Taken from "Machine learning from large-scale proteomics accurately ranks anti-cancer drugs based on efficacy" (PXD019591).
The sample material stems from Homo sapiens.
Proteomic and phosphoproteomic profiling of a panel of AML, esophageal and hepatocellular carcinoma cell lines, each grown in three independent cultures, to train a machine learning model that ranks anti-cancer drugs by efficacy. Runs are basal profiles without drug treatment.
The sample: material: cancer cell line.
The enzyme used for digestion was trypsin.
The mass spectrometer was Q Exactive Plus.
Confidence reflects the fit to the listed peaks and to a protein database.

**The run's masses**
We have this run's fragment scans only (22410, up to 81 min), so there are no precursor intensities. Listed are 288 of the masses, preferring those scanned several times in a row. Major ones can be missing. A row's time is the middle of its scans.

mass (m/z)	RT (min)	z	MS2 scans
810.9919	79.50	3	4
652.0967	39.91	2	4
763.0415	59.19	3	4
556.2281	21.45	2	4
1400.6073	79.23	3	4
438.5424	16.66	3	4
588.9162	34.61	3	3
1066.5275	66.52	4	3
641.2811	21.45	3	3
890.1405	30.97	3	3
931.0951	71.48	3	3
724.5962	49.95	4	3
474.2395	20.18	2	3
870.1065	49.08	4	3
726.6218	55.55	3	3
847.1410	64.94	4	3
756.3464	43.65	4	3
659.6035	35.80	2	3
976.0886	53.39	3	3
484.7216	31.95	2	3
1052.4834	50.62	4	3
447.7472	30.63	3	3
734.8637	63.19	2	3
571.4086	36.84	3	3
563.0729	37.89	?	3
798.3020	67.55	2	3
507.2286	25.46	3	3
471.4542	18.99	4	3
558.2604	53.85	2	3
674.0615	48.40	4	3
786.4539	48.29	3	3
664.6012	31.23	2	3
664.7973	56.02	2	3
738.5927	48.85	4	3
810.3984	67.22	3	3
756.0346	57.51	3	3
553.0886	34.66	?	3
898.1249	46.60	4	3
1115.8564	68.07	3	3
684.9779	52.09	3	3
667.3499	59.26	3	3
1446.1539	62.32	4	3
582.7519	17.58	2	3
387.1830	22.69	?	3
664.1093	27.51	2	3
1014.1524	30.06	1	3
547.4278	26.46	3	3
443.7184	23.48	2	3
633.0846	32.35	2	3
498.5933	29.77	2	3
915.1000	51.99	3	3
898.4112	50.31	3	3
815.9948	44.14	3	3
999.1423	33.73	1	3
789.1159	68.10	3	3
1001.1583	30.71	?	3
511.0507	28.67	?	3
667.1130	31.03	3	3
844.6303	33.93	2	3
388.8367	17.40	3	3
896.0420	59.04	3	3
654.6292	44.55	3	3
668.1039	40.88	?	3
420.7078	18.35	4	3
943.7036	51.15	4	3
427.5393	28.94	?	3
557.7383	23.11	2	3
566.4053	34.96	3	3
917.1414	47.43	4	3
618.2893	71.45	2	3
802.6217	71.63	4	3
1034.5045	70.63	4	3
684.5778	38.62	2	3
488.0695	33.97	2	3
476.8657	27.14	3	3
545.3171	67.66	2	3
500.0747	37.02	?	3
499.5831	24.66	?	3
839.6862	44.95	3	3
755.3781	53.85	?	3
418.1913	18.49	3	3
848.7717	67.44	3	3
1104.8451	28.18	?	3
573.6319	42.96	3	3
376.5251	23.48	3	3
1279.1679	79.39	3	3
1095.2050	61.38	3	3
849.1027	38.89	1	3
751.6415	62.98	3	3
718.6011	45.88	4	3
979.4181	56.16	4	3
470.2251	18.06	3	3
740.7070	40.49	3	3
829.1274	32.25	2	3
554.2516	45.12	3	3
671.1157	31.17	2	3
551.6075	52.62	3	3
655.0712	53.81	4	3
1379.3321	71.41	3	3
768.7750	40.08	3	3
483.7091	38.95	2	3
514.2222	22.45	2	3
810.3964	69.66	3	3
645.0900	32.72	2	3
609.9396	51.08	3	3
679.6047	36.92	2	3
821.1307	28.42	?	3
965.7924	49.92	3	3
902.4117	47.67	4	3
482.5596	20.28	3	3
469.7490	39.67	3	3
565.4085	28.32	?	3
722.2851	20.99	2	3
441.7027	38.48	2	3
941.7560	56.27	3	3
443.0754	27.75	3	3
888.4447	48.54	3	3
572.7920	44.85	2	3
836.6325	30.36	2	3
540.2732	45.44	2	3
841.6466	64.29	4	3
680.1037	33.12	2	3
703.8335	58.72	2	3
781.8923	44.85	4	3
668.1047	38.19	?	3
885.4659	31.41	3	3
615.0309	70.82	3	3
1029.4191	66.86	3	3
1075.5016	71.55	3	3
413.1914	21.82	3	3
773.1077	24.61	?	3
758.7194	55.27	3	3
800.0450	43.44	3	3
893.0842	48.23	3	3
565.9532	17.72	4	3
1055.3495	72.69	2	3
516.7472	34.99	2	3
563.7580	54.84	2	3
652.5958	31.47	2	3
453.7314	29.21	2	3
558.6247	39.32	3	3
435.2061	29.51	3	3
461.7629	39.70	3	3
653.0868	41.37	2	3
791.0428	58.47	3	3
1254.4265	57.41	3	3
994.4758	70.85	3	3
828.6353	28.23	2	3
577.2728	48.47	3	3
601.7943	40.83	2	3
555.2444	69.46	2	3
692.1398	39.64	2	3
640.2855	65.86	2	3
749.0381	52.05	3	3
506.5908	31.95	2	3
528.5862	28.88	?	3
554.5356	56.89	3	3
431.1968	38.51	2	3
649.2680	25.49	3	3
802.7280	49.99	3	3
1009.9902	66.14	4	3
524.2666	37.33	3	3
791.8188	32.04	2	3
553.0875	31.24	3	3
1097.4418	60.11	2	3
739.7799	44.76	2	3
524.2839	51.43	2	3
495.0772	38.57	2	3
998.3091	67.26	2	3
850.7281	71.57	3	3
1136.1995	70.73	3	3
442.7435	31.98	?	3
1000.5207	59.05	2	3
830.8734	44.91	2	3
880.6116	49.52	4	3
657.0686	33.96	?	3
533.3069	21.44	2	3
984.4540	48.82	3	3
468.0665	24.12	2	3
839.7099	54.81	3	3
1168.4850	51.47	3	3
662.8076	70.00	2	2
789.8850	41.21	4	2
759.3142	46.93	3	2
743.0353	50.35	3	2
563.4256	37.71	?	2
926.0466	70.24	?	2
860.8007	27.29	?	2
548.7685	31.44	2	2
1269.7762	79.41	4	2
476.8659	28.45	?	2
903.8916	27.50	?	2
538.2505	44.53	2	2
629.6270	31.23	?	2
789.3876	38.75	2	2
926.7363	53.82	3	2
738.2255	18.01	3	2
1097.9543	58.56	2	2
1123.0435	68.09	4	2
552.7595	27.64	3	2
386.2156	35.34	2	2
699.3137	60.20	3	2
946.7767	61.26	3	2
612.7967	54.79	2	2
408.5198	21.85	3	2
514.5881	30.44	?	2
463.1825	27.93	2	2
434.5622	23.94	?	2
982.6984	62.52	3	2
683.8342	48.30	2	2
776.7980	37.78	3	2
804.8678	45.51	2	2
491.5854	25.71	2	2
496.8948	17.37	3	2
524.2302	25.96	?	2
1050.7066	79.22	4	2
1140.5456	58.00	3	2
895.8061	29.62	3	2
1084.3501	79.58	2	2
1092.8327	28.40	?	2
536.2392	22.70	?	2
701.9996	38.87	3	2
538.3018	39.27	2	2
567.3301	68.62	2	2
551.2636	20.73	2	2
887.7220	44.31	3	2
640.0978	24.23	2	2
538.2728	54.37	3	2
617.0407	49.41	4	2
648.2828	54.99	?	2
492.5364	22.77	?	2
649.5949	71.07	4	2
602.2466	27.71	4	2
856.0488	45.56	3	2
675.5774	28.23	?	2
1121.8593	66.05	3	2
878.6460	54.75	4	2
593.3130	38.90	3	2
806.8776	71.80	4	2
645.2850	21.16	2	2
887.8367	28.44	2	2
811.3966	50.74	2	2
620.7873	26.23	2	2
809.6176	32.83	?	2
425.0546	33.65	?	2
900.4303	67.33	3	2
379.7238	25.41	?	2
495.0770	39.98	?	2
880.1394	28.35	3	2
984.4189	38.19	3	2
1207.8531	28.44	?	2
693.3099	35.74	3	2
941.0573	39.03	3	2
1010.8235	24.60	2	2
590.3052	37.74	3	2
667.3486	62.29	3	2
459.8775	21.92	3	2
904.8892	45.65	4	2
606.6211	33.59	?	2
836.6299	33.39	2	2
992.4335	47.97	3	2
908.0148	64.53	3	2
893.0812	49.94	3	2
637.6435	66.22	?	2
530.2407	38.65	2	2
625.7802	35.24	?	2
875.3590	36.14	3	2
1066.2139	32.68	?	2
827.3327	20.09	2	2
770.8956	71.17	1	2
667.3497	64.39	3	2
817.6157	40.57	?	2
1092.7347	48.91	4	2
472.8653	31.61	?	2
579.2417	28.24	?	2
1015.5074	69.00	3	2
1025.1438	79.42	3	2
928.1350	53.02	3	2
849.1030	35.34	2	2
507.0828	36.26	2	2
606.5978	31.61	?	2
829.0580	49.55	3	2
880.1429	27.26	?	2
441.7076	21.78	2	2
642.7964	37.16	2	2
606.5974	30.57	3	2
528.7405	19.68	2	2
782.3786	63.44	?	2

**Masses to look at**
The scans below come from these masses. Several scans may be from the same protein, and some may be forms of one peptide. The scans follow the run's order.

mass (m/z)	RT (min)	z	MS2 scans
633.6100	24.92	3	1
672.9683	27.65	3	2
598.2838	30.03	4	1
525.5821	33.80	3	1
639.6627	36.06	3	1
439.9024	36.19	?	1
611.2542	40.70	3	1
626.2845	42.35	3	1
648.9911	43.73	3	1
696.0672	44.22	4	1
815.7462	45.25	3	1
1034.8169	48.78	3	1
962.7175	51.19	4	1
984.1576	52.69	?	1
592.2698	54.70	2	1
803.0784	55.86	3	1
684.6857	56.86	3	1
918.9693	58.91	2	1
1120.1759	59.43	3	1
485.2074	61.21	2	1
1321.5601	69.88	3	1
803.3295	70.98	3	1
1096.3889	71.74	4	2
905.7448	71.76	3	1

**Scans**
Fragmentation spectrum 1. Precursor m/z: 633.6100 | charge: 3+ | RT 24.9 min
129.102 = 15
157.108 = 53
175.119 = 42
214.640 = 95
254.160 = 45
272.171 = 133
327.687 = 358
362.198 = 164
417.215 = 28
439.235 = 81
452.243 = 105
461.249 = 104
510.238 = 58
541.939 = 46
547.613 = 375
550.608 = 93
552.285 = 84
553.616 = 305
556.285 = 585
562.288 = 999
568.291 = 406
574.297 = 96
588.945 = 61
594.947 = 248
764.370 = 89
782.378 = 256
Peaks accounted for:
y1-H2O 157.108
y1 175.119
y3^2+ 214.640
b2 254.160
y2 272.171
y5^2+ 327.687
y6-H3PO4^2+ 362.198
y8-H3PO4^2+ 461.249
y8^2+ 510.238
b8-H3PO4 782.378
Call: RPAEATSS(ph)PTS(ph)PERPR, fair

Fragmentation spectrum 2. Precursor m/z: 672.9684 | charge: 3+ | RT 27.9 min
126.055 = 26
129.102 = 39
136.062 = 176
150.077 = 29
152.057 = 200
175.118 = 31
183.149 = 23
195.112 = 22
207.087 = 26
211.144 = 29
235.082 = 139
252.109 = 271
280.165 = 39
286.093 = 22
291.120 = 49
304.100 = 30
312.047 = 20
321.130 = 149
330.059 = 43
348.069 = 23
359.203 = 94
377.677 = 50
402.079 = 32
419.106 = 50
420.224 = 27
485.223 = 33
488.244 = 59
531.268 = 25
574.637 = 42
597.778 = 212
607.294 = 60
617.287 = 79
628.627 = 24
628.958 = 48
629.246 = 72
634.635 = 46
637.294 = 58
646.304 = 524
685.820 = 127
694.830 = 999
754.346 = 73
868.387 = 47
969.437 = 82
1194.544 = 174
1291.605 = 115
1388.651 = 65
Peaks accounted for:
y1 175.118
int(PL-CO) 183.149
int(PP) 195.112
int(PL) 211.144
b2-NH3 235.082
b2 252.109
b3-H3PO4 321.130
y3 359.203
y6^2+ 377.677
b3-NH3 402.079
b3 419.106
int(PPPQ) 420.224
y8^2+ 485.223
y4 488.244
b5-H3PO4 531.268
y10^2+ 597.778
y5 617.287
b5 629.246
y11-H2O^2+ 637.294
y11^2+ 646.304
y12-H2O^2+ 685.820
y12^2+ 694.830
y6 754.346
y7 868.387
y8 969.437
y10 1194.544
y11 1291.605
y12 1388.651
Call: NHS(ph)PLPPPQTNHEEPSR, firm

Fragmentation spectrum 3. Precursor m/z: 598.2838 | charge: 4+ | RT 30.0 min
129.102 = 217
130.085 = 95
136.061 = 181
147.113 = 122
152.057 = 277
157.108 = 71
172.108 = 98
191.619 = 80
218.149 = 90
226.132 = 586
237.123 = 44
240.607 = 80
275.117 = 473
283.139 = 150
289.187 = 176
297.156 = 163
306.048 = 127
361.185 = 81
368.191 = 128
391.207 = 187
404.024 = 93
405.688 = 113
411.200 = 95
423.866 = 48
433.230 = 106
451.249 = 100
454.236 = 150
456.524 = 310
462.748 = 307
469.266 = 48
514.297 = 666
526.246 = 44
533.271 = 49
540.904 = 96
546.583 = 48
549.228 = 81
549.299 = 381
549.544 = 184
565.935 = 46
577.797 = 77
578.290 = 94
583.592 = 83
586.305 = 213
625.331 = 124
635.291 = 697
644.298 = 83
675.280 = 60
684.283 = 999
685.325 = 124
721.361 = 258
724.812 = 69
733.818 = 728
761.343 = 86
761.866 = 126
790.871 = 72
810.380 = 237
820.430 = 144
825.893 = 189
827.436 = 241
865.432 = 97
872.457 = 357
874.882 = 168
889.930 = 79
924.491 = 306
Peaks accounted for:
y1-H2O 129.102
y1-NH3 130.085
y1 147.113
b2^2+ 157.108
b3-H3PO4^2+ 191.619
y2 218.149
b3^2+ 240.607
b4-H3PO4^2+ 275.117
int(PGQ) 283.139
y3 289.187
int(PQA) 297.156
int(PQAA) 368.191
int(PGQQ) 411.200
y9-NH3^2+ 454.236
b11^3+ 456.524
y9^2+ 462.748
y5 514.297
b14^3+ 540.904
b4-H3PO4 549.228
b15^3+ 583.592
y6-NH3 625.331
b11-H3PO4^2+ 635.291
b11-H2O^2+ 675.280
b11^2+ 684.283
b12-H2O^2+ 724.812
b12^2+ 733.818
b14-H3PO4^2+ 761.866
b15-H3PO4^2+ 825.893
y8 827.436
y17^2+ 872.457
b15^2+ 874.882
b16-H3PO4^2+ 889.930
y9 924.491
Call: RRS(ph)S(ph)PSARPPDVPGQQPQAAK, good

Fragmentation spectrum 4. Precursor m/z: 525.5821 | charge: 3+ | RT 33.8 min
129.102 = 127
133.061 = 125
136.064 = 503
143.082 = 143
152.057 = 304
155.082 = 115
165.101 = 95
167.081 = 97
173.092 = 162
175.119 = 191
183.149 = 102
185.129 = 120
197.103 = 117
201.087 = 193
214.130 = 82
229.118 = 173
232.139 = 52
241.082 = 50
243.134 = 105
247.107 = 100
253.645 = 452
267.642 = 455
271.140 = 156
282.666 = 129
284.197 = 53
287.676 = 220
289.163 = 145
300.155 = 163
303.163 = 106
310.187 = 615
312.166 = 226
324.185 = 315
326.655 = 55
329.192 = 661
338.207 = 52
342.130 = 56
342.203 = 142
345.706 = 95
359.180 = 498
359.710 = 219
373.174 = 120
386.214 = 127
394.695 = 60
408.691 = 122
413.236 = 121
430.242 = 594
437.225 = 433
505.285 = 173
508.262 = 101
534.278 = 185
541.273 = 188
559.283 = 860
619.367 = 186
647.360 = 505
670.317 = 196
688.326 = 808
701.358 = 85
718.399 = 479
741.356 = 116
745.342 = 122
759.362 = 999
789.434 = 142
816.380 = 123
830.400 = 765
Peaks accounted for: none
Call: unassigned

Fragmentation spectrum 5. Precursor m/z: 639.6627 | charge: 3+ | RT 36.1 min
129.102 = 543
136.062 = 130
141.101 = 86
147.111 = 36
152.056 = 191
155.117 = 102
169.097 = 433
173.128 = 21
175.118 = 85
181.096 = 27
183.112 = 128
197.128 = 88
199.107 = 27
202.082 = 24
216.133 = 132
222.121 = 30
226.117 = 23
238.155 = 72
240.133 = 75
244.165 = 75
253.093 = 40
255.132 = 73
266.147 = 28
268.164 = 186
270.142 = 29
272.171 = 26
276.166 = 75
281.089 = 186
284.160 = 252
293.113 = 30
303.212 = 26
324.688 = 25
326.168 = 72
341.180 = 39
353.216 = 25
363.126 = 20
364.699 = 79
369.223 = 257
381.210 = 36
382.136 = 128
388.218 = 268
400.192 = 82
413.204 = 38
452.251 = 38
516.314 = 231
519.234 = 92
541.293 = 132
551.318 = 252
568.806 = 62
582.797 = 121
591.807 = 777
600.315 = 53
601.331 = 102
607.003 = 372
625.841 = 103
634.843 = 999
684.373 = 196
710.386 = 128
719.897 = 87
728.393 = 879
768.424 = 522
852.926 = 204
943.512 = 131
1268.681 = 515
Peaks accounted for:
y1-H2O 129.102
int(PA-CO) 141.101
y1 147.111
int(PA) 169.097
int(TP-H2O) 181.096
b2-H3PO4 183.112
int(VP) 197.128
int(TP) 199.107
int(SK) 216.133
a2 253.093
int(PAV) 268.164
int(TPA) 270.142
b2 281.089
b3-H3PO4 284.160
int(PVE) 326.168
int(KPD) 341.180
y7^2+ 364.699
b4-H3PO4 381.210
b3 382.136
y4 388.218
int(PVES) 413.204
b5-H3PO4 452.251
y5 516.314
int(PVESK) 541.293
b6-H3PO4 551.318
parent-H3PO4^3+ 607.003
y12-H2O^2+ 625.841
y12^2+ 634.843
y13^2+ 684.373
y7-H2O 710.386
y14^2+ 719.897
y7 728.393
y15^2+ 768.424
y9 943.512
y12 1268.681
Call: S(ph)LTPAVPVESKPDKPSGK, firm

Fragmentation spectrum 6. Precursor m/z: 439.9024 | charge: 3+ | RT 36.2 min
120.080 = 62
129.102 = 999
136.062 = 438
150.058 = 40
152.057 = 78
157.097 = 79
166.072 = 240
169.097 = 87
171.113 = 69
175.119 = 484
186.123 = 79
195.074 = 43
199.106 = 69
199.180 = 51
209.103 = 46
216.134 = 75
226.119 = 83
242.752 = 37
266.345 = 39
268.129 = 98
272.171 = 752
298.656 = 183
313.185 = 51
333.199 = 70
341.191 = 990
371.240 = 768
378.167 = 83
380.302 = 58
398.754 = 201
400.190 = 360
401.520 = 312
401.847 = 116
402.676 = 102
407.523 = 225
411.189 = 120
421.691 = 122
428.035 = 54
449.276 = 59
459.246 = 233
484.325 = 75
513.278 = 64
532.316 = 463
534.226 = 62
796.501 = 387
Peaks accounted for:
a2 129.102
b2 157.097
int(PT-CO) 171.113
y1 175.119
y3^2+ 186.123
int(PT) 199.106
int(SK) 216.134
b3-H3PO4 226.119
int(PSK) 313.185
y3 371.240
y7^2+ 398.754
y8^2+ 449.276
y4 484.325
y10-H3PO4^2+ 532.316
y7 796.501
Call: GVS(ph)PTPSKIPVR, good

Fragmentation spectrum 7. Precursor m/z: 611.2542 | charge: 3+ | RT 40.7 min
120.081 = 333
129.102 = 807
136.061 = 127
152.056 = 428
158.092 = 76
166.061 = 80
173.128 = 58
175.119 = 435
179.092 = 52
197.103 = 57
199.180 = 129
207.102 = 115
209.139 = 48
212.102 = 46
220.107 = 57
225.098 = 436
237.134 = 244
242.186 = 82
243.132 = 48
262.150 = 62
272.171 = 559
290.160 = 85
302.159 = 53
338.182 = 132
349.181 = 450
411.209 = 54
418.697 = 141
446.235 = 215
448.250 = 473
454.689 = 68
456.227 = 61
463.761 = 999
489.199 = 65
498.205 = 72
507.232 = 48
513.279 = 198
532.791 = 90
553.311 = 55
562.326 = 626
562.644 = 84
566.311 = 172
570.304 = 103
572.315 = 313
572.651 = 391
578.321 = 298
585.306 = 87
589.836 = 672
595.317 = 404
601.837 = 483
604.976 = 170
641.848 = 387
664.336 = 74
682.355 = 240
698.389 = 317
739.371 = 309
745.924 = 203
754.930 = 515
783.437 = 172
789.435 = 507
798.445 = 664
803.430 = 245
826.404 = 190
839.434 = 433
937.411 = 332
Peaks accounted for:
immonium F 120.081
y1-NH3 158.092
y1 175.119
a2 209.139
b2 237.134
y2 262.150
y3 349.181
y4 448.250
b9-H3PO4^2+ 454.689
b10-H3PO4^2+ 498.205
y5 595.317
y6-H2O 664.336
y6 682.355
y7 739.371
y8 826.404
Call: VHGDDS(ph)LSDSGSFVSSR, tentative; alternatively VHGDDSLS(ph)DSGSFVSSR, tentative
Same sequence; the site is what is uncertain.

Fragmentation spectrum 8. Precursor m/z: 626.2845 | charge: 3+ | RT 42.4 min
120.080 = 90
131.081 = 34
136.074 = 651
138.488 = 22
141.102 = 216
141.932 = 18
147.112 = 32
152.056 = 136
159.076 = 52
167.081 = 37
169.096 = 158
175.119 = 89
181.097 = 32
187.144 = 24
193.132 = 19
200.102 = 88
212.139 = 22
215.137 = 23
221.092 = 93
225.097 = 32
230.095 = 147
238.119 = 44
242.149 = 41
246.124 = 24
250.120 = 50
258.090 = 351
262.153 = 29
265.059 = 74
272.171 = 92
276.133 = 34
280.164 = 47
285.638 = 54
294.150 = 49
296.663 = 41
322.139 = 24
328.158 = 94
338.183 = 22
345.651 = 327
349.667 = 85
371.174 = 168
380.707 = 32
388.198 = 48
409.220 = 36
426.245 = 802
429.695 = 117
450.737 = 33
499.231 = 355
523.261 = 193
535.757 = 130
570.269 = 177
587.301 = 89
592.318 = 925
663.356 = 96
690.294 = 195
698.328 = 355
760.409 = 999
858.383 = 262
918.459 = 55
Peaks accounted for:
int(GT-CO) 131.081
immonium Y 136.074
int(PA-CO) 141.102
int(GT) 159.076
int(PA) 169.096
y1 175.119
int(QA) 200.102
int(YG) 221.092
a2 230.095
int(IQ) 242.149
b2 258.090
int(PS(ph)) 265.059
y2 272.171
y6-H3PO4^2+ 296.663
int(YGT) 322.139
int(QAQ) 328.158
y6^2+ 345.651
b3 371.174
y8-H3PO4^2+ 380.707
y4-NH3 409.220
y4 426.245
y8^2+ 429.695
b4 499.231
b5 570.269
y6-H3PO4 592.318
y7-H3PO4 663.356
y6 690.294
b6 698.328
y8-H3PO4 760.409
y8 858.383
Call: PC(cam)IQAQYGTPAPS(ph)PGPR, firm

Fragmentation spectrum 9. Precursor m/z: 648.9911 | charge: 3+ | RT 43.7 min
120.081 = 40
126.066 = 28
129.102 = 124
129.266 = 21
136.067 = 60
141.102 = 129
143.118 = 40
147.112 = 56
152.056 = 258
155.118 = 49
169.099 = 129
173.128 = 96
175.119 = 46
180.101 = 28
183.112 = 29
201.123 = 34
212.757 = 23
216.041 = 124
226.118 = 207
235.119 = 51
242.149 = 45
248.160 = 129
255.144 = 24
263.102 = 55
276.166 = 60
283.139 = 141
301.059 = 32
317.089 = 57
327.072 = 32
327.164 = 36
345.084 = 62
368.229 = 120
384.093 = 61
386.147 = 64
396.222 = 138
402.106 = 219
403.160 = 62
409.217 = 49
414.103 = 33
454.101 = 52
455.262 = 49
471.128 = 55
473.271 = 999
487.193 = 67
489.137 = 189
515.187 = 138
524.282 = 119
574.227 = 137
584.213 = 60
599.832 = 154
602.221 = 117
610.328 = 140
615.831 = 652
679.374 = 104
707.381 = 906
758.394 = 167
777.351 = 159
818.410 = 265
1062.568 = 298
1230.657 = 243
Peaks accounted for:
y1-H2O 129.102
y1 147.112
a2 173.128
y3-NH3^2+ 180.101
b2-H2O 183.112
b2 201.123
immonium Y(ph) 216.041
int(QP) 226.118
int(PH) 235.119
int(IQ) 242.149
y2 248.160
int(PAGG) 283.139
int(Y(ph)G) 301.059
int(TY(ph)-CO) 317.089
int(TY(ph)-H2O) 327.072
int(PQT) 327.164
int(TY(ph)) 345.084
int(TY(ph)G-H2O) 384.093
int(GIQP) 396.222
int(TY(ph)G) 402.106
y7-H2O^2+ 409.217
y4-H2O 455.262
y4 473.271
int(STY(ph)G) 489.137
int(TY(ph)GL) 515.187
int(PAGGIQ) 524.282
a5 574.227
b5-H2O 584.213
b5 602.221
y5 610.328
y12^2+ 615.831
y6 707.381
y7-NH3 818.410
y10 1062.568
y12 1230.657
Call: ISTY(ph)GLPAGGIQPHPQTK, tentative; alternatively IST(ph)YGLPAGGIQPHPQTK, speculative; alternatively IS(ph)TYGLPAGGIQPHPQTK, speculative
Same sequence; the site is what is uncertain.

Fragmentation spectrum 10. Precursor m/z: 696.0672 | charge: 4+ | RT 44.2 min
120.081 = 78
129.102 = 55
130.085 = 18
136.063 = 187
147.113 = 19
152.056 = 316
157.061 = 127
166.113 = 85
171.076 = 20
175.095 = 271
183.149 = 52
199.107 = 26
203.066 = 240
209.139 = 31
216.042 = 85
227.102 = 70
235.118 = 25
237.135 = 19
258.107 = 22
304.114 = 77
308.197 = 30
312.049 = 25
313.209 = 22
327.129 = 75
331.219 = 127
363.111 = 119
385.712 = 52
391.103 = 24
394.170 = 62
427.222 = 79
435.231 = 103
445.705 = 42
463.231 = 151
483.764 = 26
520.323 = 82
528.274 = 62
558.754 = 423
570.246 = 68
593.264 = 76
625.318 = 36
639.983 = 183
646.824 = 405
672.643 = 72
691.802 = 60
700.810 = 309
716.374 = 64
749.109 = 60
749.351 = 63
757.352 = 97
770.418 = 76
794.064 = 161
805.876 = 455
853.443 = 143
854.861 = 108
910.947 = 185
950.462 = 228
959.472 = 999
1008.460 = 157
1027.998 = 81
Peaks accounted for:
y2^2+ 166.113
int(TP) 199.107
b2 203.066
int(VH-CO) 209.139
int(PE) 227.102
int(HP) 235.118
int(VH) 237.135
b3 304.114
int(PPL) 308.197
y2-H2O 313.209
y2 331.219
y7^2+ 445.705
int(PEVH) 463.231
y9^2+ 558.754
y14^3+ 570.246
y10-H3PO4^2+ 593.264
y17^3+ 672.643
y12-H3PO4^2+ 700.810
y13-H3PO4^2+ 757.352
y14-H3PO4^2+ 805.876
y14^2+ 854.861
y16-H3PO4^2+ 910.947
y17-H3PO4^2+ 959.472
y17^2+ 1008.460
y18-H3PO4^2+ 1027.998
Call: SDTPEVHPPLPISQS(ph)PENESNDRR, firm

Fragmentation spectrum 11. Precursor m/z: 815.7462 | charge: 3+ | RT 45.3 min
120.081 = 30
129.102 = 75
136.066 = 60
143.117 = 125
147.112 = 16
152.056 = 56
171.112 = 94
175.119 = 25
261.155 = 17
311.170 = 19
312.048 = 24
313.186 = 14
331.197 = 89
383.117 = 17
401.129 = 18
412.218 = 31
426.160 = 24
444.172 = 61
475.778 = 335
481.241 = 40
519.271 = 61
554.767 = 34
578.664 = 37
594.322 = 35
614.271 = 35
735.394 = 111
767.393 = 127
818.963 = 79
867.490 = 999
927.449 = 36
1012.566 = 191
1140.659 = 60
Peaks accounted for:
y1-H2O 129.102
a2 143.117
y1 147.112
b2 171.112
b4-H3PO4 311.170
y3-H2O 313.186
y3 331.197
b5-H3PO4 412.218
int(PPTAN) 481.241
y5 519.271
int(PPTANI) 594.322
b7-H3PO4 614.271
b16-H3PO4^2+ 767.393
y16^2+ 818.963
y17^2+ 867.490
y10 1012.566
y11 1140.659
Call: GIAS(ph)TSDPPTANIKPTPVVSTPSK, tentative; alternatively GIASTS(ph)DPPTANIKPTPVVSTPSK, speculative; alternatively GIAST(ph)SDPPTANIKPTPVVSTPSK, speculative
Same sequence; the site is what is uncertain.

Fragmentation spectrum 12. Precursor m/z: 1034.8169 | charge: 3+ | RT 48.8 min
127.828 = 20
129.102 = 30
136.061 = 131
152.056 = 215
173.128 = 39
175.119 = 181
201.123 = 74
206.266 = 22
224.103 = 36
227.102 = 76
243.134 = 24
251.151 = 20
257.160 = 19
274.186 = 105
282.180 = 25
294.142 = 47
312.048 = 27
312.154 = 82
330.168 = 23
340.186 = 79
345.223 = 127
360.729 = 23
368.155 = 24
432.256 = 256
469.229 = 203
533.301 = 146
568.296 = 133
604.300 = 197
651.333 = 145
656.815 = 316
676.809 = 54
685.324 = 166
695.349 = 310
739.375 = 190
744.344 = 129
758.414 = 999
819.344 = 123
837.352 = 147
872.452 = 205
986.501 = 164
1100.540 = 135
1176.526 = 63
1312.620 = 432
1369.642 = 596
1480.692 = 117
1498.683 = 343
Peaks accounted for: none
Call: no reliable match

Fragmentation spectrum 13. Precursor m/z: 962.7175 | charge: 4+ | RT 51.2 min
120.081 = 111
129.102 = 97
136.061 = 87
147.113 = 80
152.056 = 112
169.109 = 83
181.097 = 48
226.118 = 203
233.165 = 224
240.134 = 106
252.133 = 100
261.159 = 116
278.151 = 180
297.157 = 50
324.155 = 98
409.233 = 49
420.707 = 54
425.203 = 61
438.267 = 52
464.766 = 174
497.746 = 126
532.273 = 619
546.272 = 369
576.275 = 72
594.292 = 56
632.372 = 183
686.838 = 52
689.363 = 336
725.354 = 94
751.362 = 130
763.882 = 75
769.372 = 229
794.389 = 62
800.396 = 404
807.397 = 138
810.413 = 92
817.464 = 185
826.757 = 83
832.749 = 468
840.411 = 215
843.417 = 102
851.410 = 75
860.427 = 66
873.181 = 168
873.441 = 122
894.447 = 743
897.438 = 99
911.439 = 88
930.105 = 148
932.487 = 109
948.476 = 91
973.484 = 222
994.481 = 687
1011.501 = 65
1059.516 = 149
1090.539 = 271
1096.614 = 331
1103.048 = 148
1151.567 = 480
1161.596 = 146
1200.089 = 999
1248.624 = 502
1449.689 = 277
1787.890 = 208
Peaks accounted for:
immonium F 120.081
y1-H2O 129.102
y1 147.113
a2 233.165
int(APA) 240.134
b2 261.159
y2 278.151
int(PPE) 324.155
y7^2+ 409.233
int(PPET) 425.203
y6 689.363
y14^2+ 725.354
y25^3+ 800.396
y16^2+ 810.413
y7 817.464
y26^3+ 832.749
b8 843.417
y18^2+ 894.447
y8 932.487
y20^2+ 973.484
b10-H2O 1011.501
y22^2+ 1059.516
y10 1090.539
y23^2+ 1103.048
y24^2+ 1151.567
y11 1161.596
y25^2+ 1200.089
y12 1248.624
b14 1449.689
y18 1787.890
Call: IFPPETSASVAAT(ph)PPPSTASAPAAVNSSASADKPLSNMK, tentative; alternatively IFPPETSAS(ph)VAATPPPSTASAPAAVNSSASADKPLSNMK, speculative; alternatively IFPPETS(ph)ASVAATPPPSTASAPAAVNSSASADKPLSNMK, speculative; alternatively IFPPET(ph)SASVAATPPPSTASAPAAVNSSASADKPLSNMK, speculative
Same sequence; the site is what is uncertain.

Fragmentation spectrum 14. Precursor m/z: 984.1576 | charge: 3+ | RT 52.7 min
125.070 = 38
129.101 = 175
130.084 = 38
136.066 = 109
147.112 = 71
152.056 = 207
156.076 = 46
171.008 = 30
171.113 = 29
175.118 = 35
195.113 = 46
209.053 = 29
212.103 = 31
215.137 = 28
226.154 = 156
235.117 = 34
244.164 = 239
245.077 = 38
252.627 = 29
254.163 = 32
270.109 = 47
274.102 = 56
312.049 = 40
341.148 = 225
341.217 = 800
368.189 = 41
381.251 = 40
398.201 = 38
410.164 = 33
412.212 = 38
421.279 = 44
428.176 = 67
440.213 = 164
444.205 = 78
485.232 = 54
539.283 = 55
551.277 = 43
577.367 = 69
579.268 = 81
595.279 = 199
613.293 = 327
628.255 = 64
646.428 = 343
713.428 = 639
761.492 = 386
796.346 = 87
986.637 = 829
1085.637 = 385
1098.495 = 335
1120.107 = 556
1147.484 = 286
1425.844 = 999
Peaks accounted for: none
Call: not identified

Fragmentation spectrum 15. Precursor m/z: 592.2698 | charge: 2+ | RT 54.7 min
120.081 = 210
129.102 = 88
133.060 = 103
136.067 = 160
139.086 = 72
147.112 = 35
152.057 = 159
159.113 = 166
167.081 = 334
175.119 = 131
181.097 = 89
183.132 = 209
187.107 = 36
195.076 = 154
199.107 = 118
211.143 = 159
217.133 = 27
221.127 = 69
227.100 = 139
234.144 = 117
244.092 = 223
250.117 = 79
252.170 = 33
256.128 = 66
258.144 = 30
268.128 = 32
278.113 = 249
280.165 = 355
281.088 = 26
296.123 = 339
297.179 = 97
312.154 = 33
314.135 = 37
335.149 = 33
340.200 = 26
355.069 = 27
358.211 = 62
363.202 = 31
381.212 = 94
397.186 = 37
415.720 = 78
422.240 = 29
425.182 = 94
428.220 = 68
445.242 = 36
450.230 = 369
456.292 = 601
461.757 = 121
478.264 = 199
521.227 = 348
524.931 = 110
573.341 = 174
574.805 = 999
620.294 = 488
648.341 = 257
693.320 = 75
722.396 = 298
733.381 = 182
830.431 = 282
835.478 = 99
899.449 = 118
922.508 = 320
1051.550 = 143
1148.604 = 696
Peaks accounted for:
a2 159.113
y1 175.119
b2 187.107
b3-H3PO4 256.128
y2 335.149
y6^2+ 415.720
y7-H3PO4^2+ 450.230
y3 521.227
y4 620.294
y5 733.381
y6 830.431
y7-H3PO4 899.449
Call: SVS(ph)PLVWC(cam)R, firm

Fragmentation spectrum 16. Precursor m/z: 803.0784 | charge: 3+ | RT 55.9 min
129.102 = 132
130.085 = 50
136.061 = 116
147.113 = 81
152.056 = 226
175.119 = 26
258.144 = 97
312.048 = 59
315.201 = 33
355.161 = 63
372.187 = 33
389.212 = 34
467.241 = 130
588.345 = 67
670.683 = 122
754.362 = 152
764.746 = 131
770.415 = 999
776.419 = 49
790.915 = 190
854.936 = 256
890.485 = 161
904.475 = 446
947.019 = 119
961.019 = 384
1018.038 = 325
Peaks accounted for: none
Call: unassigned

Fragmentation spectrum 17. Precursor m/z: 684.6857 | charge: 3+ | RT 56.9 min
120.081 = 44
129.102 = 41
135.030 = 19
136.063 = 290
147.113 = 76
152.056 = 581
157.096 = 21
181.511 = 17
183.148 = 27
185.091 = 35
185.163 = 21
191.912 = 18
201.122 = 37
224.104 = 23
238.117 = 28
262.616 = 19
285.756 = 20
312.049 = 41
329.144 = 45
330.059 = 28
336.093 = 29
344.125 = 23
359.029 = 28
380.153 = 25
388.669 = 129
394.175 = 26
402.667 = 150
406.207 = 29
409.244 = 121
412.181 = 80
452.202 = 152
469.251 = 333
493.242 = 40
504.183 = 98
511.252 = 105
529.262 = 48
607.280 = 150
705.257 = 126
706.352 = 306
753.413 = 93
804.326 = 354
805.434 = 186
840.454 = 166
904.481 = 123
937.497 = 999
Peaks accounted for: none
Call: unknown

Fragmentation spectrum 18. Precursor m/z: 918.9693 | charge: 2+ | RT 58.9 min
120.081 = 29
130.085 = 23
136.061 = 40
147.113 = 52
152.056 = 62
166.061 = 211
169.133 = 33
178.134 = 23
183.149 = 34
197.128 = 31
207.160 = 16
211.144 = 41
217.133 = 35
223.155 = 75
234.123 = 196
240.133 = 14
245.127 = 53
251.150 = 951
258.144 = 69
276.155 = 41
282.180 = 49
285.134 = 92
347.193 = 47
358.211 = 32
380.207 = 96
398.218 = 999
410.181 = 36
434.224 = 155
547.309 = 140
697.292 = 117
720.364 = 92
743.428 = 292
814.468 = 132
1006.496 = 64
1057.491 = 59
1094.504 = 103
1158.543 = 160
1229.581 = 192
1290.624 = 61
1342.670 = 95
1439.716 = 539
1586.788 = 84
Peaks accounted for:
immonium F 120.081
y1-NH3 130.085
y1 147.113
int(PV-CO) 169.133
int(PL-CO) 183.149
int(PV) 197.128
int(PL) 211.144
int(FP-CO) 217.133
a2 223.155
int(FP) 245.127
b2 251.150
y2-H2O 258.144
y2 276.155
int(PLA) 282.180
int(HF) 285.134
y3 347.193
int(FPL) 358.211
b3-H2O 380.207
b3 398.218
y4 434.224
y5 547.309
int(PLATY(ph)A) 697.292
y13^2+ 720.364
y7 743.428
y8 814.468
y9 1057.491
b9 1094.504
y10 1158.543
y11 1229.581
b11 1290.624
y12 1342.670
y13 1439.716
y14 1586.788
Call: IHFPLATY(ph)APVISAEK, firm

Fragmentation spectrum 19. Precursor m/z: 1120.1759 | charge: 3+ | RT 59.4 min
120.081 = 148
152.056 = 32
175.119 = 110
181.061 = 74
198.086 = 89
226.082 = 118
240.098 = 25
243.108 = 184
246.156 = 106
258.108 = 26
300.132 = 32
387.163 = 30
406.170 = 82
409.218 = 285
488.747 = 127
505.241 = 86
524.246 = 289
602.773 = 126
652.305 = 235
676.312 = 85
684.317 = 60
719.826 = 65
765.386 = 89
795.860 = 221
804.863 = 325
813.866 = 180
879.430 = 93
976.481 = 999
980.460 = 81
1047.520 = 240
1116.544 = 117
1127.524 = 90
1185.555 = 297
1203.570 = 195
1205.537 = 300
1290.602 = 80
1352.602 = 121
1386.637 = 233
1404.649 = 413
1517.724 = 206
Peaks accounted for:
immonium F 120.081
y1 175.119
b2-NH3 226.082
b2 243.108
y2 246.156
y3 409.218
y8^2+ 488.747
y4 524.246
b12-H2O^2+ 602.773
y5 652.305
b13-H2O^2+ 676.312
b14-H2O^2+ 719.826
y6 765.386
b16-H2O^2+ 813.866
y7 879.430
y8 976.481
y9 1047.520
y10-H3PO4 1116.544
y11-H3PO4 1203.570
b12-NH3 1205.537
y12-H3PO4 1290.602
b13-NH3 1352.602
y14-H3PO4 1404.649
y15-H3PO4 1517.724
Call: QNPTVGSHC(cam)AGLFSTSVLGGSSS(ph)APNLQDYAR, fair; alternatively QNPTVGSHC(cam)AGLFSTSVLGGSS(ph)SAPNLQDYAR, speculative
Same sequence; the site is what is uncertain.

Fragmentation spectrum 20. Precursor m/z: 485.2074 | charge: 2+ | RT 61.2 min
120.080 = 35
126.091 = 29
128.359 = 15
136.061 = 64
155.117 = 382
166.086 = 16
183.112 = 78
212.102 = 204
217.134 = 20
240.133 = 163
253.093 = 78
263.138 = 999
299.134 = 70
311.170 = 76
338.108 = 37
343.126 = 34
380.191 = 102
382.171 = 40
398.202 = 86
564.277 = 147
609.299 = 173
Peaks accounted for:
immonium F 120.080
y1 166.086
b2-H3PO4 183.112
int(PN) 212.102
b3-H3PO4 240.133
a2 253.093
y2 263.138
int(SPN) 299.134
b4-H3PO4 311.170
b3 338.108
b5-H3PO4 398.202
b7-H3PO4 609.299
Call: S(ph)IGASPNPF, firm

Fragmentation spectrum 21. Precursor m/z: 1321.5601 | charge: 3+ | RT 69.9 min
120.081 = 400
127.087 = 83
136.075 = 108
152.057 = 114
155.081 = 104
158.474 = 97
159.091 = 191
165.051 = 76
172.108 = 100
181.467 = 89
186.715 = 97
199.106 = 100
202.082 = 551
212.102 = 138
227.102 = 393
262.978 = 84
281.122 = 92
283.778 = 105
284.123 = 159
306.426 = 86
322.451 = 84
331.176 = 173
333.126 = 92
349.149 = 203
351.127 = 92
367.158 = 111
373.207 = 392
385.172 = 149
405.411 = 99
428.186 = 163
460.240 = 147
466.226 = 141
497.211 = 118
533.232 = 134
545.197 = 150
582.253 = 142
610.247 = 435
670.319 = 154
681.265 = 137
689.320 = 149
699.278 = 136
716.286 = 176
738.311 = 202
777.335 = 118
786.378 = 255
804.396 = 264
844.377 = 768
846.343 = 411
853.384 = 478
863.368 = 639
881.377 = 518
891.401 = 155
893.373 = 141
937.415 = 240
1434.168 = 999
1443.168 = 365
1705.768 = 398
Peaks accounted for:
immonium F 120.081
immonium Y 136.075
immonium W 159.091
b2 202.082
int(GPG) 212.102
int(PAD) 284.123
b3 349.149
y3 373.207
int(PADT) 385.172
y4 460.240
int(PEYGY) 610.247
int(PADTVW) 670.319
y6 738.311
y15-H3PO4^2+ 853.384
b9-H2O 863.368
b9 881.377
y15-H2O^2+ 893.373
y15-H3PO4 1705.768
Call: SNFSSGPGFPEYGYPADTVWPAMEQVS(ph)SRPT(ph)SPEK, speculative; alternatively SNFSSGPGFPEYGYPADTVWPAMEQVSS(ph)RPT(ph)SPEK, speculative; alternatively SNFSSGPGFPEYGYPADTVWPAMEQVS(ph)S(ph)RPTSPEK, speculative; alternatively SNFSSGPGFPEYGYPADTVWPAMEQVS(ph)SRPTS(ph)PEK, speculative
Same sequence; the site is what is uncertain.

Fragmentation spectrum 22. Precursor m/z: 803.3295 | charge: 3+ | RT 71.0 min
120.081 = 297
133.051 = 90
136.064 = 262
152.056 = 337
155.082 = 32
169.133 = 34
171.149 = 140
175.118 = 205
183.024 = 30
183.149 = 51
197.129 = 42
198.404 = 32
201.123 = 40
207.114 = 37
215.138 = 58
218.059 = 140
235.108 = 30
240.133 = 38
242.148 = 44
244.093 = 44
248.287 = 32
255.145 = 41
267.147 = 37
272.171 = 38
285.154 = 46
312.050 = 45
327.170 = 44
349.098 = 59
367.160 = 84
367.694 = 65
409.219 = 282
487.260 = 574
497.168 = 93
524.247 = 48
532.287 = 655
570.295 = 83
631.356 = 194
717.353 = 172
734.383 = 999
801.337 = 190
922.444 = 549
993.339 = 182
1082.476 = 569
Peaks accounted for:
immonium F 120.081
y1 175.118
int(SF-CO) 207.114
int(C(cam)G) 218.059
int(SF) 235.108
int(C(cam)GM) 349.098
y6^2+ 367.694
y3 409.219
y4 524.247
y6-NH3 717.353
y6 734.383
y8 922.444
b8-H2O 993.339
y9 1082.476
Call: NNSY(ph)TSYTMAIC(cam)GMPLDSFR, speculative; alternatively NNS(ph)YTSYTMAIC(cam)GMPLDSFR, speculative; alternatively NNSYTS(ph)YTMAIC(cam)GMPLDSFR, speculative; alternatively NNSYTSY(ph)TMAIC(cam)GMPLDSFR, speculative
Same sequence; the site is what is uncertain.

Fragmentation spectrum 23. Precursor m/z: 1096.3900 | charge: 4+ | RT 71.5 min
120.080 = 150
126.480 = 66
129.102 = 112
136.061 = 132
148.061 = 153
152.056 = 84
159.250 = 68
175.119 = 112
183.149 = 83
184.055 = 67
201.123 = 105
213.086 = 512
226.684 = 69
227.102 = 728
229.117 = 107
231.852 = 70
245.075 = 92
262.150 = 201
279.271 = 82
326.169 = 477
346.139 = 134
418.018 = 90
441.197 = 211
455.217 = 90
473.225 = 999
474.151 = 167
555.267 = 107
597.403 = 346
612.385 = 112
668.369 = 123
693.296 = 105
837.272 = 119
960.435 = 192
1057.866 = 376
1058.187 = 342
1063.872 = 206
Peaks accounted for: none
Call: no peptide assigned

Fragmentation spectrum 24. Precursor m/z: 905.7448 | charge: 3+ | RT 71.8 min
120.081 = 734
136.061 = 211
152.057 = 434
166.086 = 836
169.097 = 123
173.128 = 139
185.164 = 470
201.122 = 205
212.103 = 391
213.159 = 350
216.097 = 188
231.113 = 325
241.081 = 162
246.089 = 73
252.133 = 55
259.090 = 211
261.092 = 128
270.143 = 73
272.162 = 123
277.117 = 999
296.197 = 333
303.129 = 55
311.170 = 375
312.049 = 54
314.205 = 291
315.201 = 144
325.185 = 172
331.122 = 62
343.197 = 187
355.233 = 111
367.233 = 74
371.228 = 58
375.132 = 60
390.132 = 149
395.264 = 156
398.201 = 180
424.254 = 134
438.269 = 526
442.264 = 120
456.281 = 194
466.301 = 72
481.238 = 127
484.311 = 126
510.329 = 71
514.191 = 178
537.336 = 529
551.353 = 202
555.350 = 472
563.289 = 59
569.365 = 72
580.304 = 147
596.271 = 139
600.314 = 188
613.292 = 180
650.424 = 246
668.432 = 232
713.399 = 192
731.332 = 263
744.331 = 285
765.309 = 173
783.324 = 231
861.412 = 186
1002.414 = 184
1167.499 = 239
Peaks accounted for:
immonium F 120.081
y1 166.086
int(PA) 169.097
int(VT-CO) 173.128
a2 185.164
int(VT) 201.122
int(NP) 212.103
b2 213.159
int(SQ) 216.097
int(EE-H2O) 241.081
int(NM) 246.089
int(EE) 259.090
int(ME) 261.092
int(TVA) 272.162
y2-H2O 277.117
b3-H2O 296.197
int(STN) 303.129
int(PNV) 311.170
b3 314.205
int(SQD) 331.122
int(TVAA) 343.197
int(VAAI) 355.233
int(VTVA) 371.228
int(NME) 375.132
int(MEE) 390.132
b4-H2O 395.264
int(PNVS) 398.201
b5-H2O 466.301
b5 484.311
b6-H2O 537.336
b6 555.350
int(PNVSTN) 613.292
b7-H2O 650.424
b7 668.432
y10 1167.499
Call: IVTVAAISQDSNPAT(ph)PNVSTNMEEF, fair; alternatively IVTVAAISQDS(ph)NPATPNVSTNMEEF, speculative; alternatively IVTVAAISQDSNPATPNVS(ph)TNMEEF, speculative
Same sequence; the site is what is uncertain.

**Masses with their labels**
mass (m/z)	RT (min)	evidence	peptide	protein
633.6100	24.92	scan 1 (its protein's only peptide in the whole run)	RPAEATSS(ph)PTS(ph)PERPR (uncertain)	MMTAG2, if the peptide is right (rests on one peptide)
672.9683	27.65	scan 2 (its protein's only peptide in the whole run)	NHS(ph)PLPPPQTNHEEPSR	LCP2 (rests on one peptide)
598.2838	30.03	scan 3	RRS(ph)S(ph)PSARPPDVPGQQPQAAK	ZFP91
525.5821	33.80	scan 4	unknown	-
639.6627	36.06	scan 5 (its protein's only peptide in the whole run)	S(ph)LTPAVPVESKPDKPSGK	CAST (rests on one peptide)
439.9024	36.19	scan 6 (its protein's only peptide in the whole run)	GVS(ph)PTPSKIPVR	TROAP (rests on one peptide)
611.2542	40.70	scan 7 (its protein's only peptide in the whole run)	VHGDDS(ph)LSDSGSFVSSR (site uncertain)	POLA1 (rests on one peptide)
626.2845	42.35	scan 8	PC(cam)IQAQYGTPAPS(ph)PGPR	NR4A1
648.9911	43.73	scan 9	ISTY(ph)GLPAGGIQPHPQTK (site uncertain)	CD2AP
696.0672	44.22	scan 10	SDTPEVHPPLPISQS(ph)PENESNDRR	KMT2A
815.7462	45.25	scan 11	GIAS(ph)TSDPPTANIKPTPVVSTPSK (site uncertain)	TPR
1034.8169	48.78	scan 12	unknown	-
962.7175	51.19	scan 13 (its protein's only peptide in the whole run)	IFPPETSASVAAT(ph)PPPSTASAPAAVNSSASADKPLSNMK (site uncertain)	PARP1 (rests on one peptide)
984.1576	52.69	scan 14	unknown	-
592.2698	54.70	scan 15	SVS(ph)PLVWC(cam)R	SLAIN2
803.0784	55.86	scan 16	unknown	-
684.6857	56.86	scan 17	unknown	-
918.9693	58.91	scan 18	IHFPLATY(ph)APVISAEK	TUBA1B (or a close relative)
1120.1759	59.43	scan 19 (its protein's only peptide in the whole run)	QNPTVGSHC(cam)AGLFSTSVLGGSSS(ph)APNLQDYAR (site uncertain)	PPIP5K2 (rests on one peptide)
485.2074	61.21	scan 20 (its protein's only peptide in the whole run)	S(ph)IGASPNPF	POLA1 (rests on one peptide)
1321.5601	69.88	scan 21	SNFSSGPGFPEYGYPADTVWPAMEQVS(ph)SRPT(ph)SPEK (only a guess)	SEC16A, if the peptide is right
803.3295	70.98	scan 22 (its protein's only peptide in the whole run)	NNSY(ph)TSYTMAIC(cam)GMPLDSFR (only a guess)	SLC20A1, if the peptide is right (rests on one peptide)
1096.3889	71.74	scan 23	unknown	-
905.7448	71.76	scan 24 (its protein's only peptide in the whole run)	IVTVAAISQDSNPAT(ph)PNVSTNMEEF (site uncertain)	SP4 (rests on one peptide)

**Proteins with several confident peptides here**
- Scans 7 and 20: 2 peptides of DNA polymerase alpha catalytic subunit (POLA1, P09884). These scans cover residues 4-20 and 186-194 of its 1462 residues.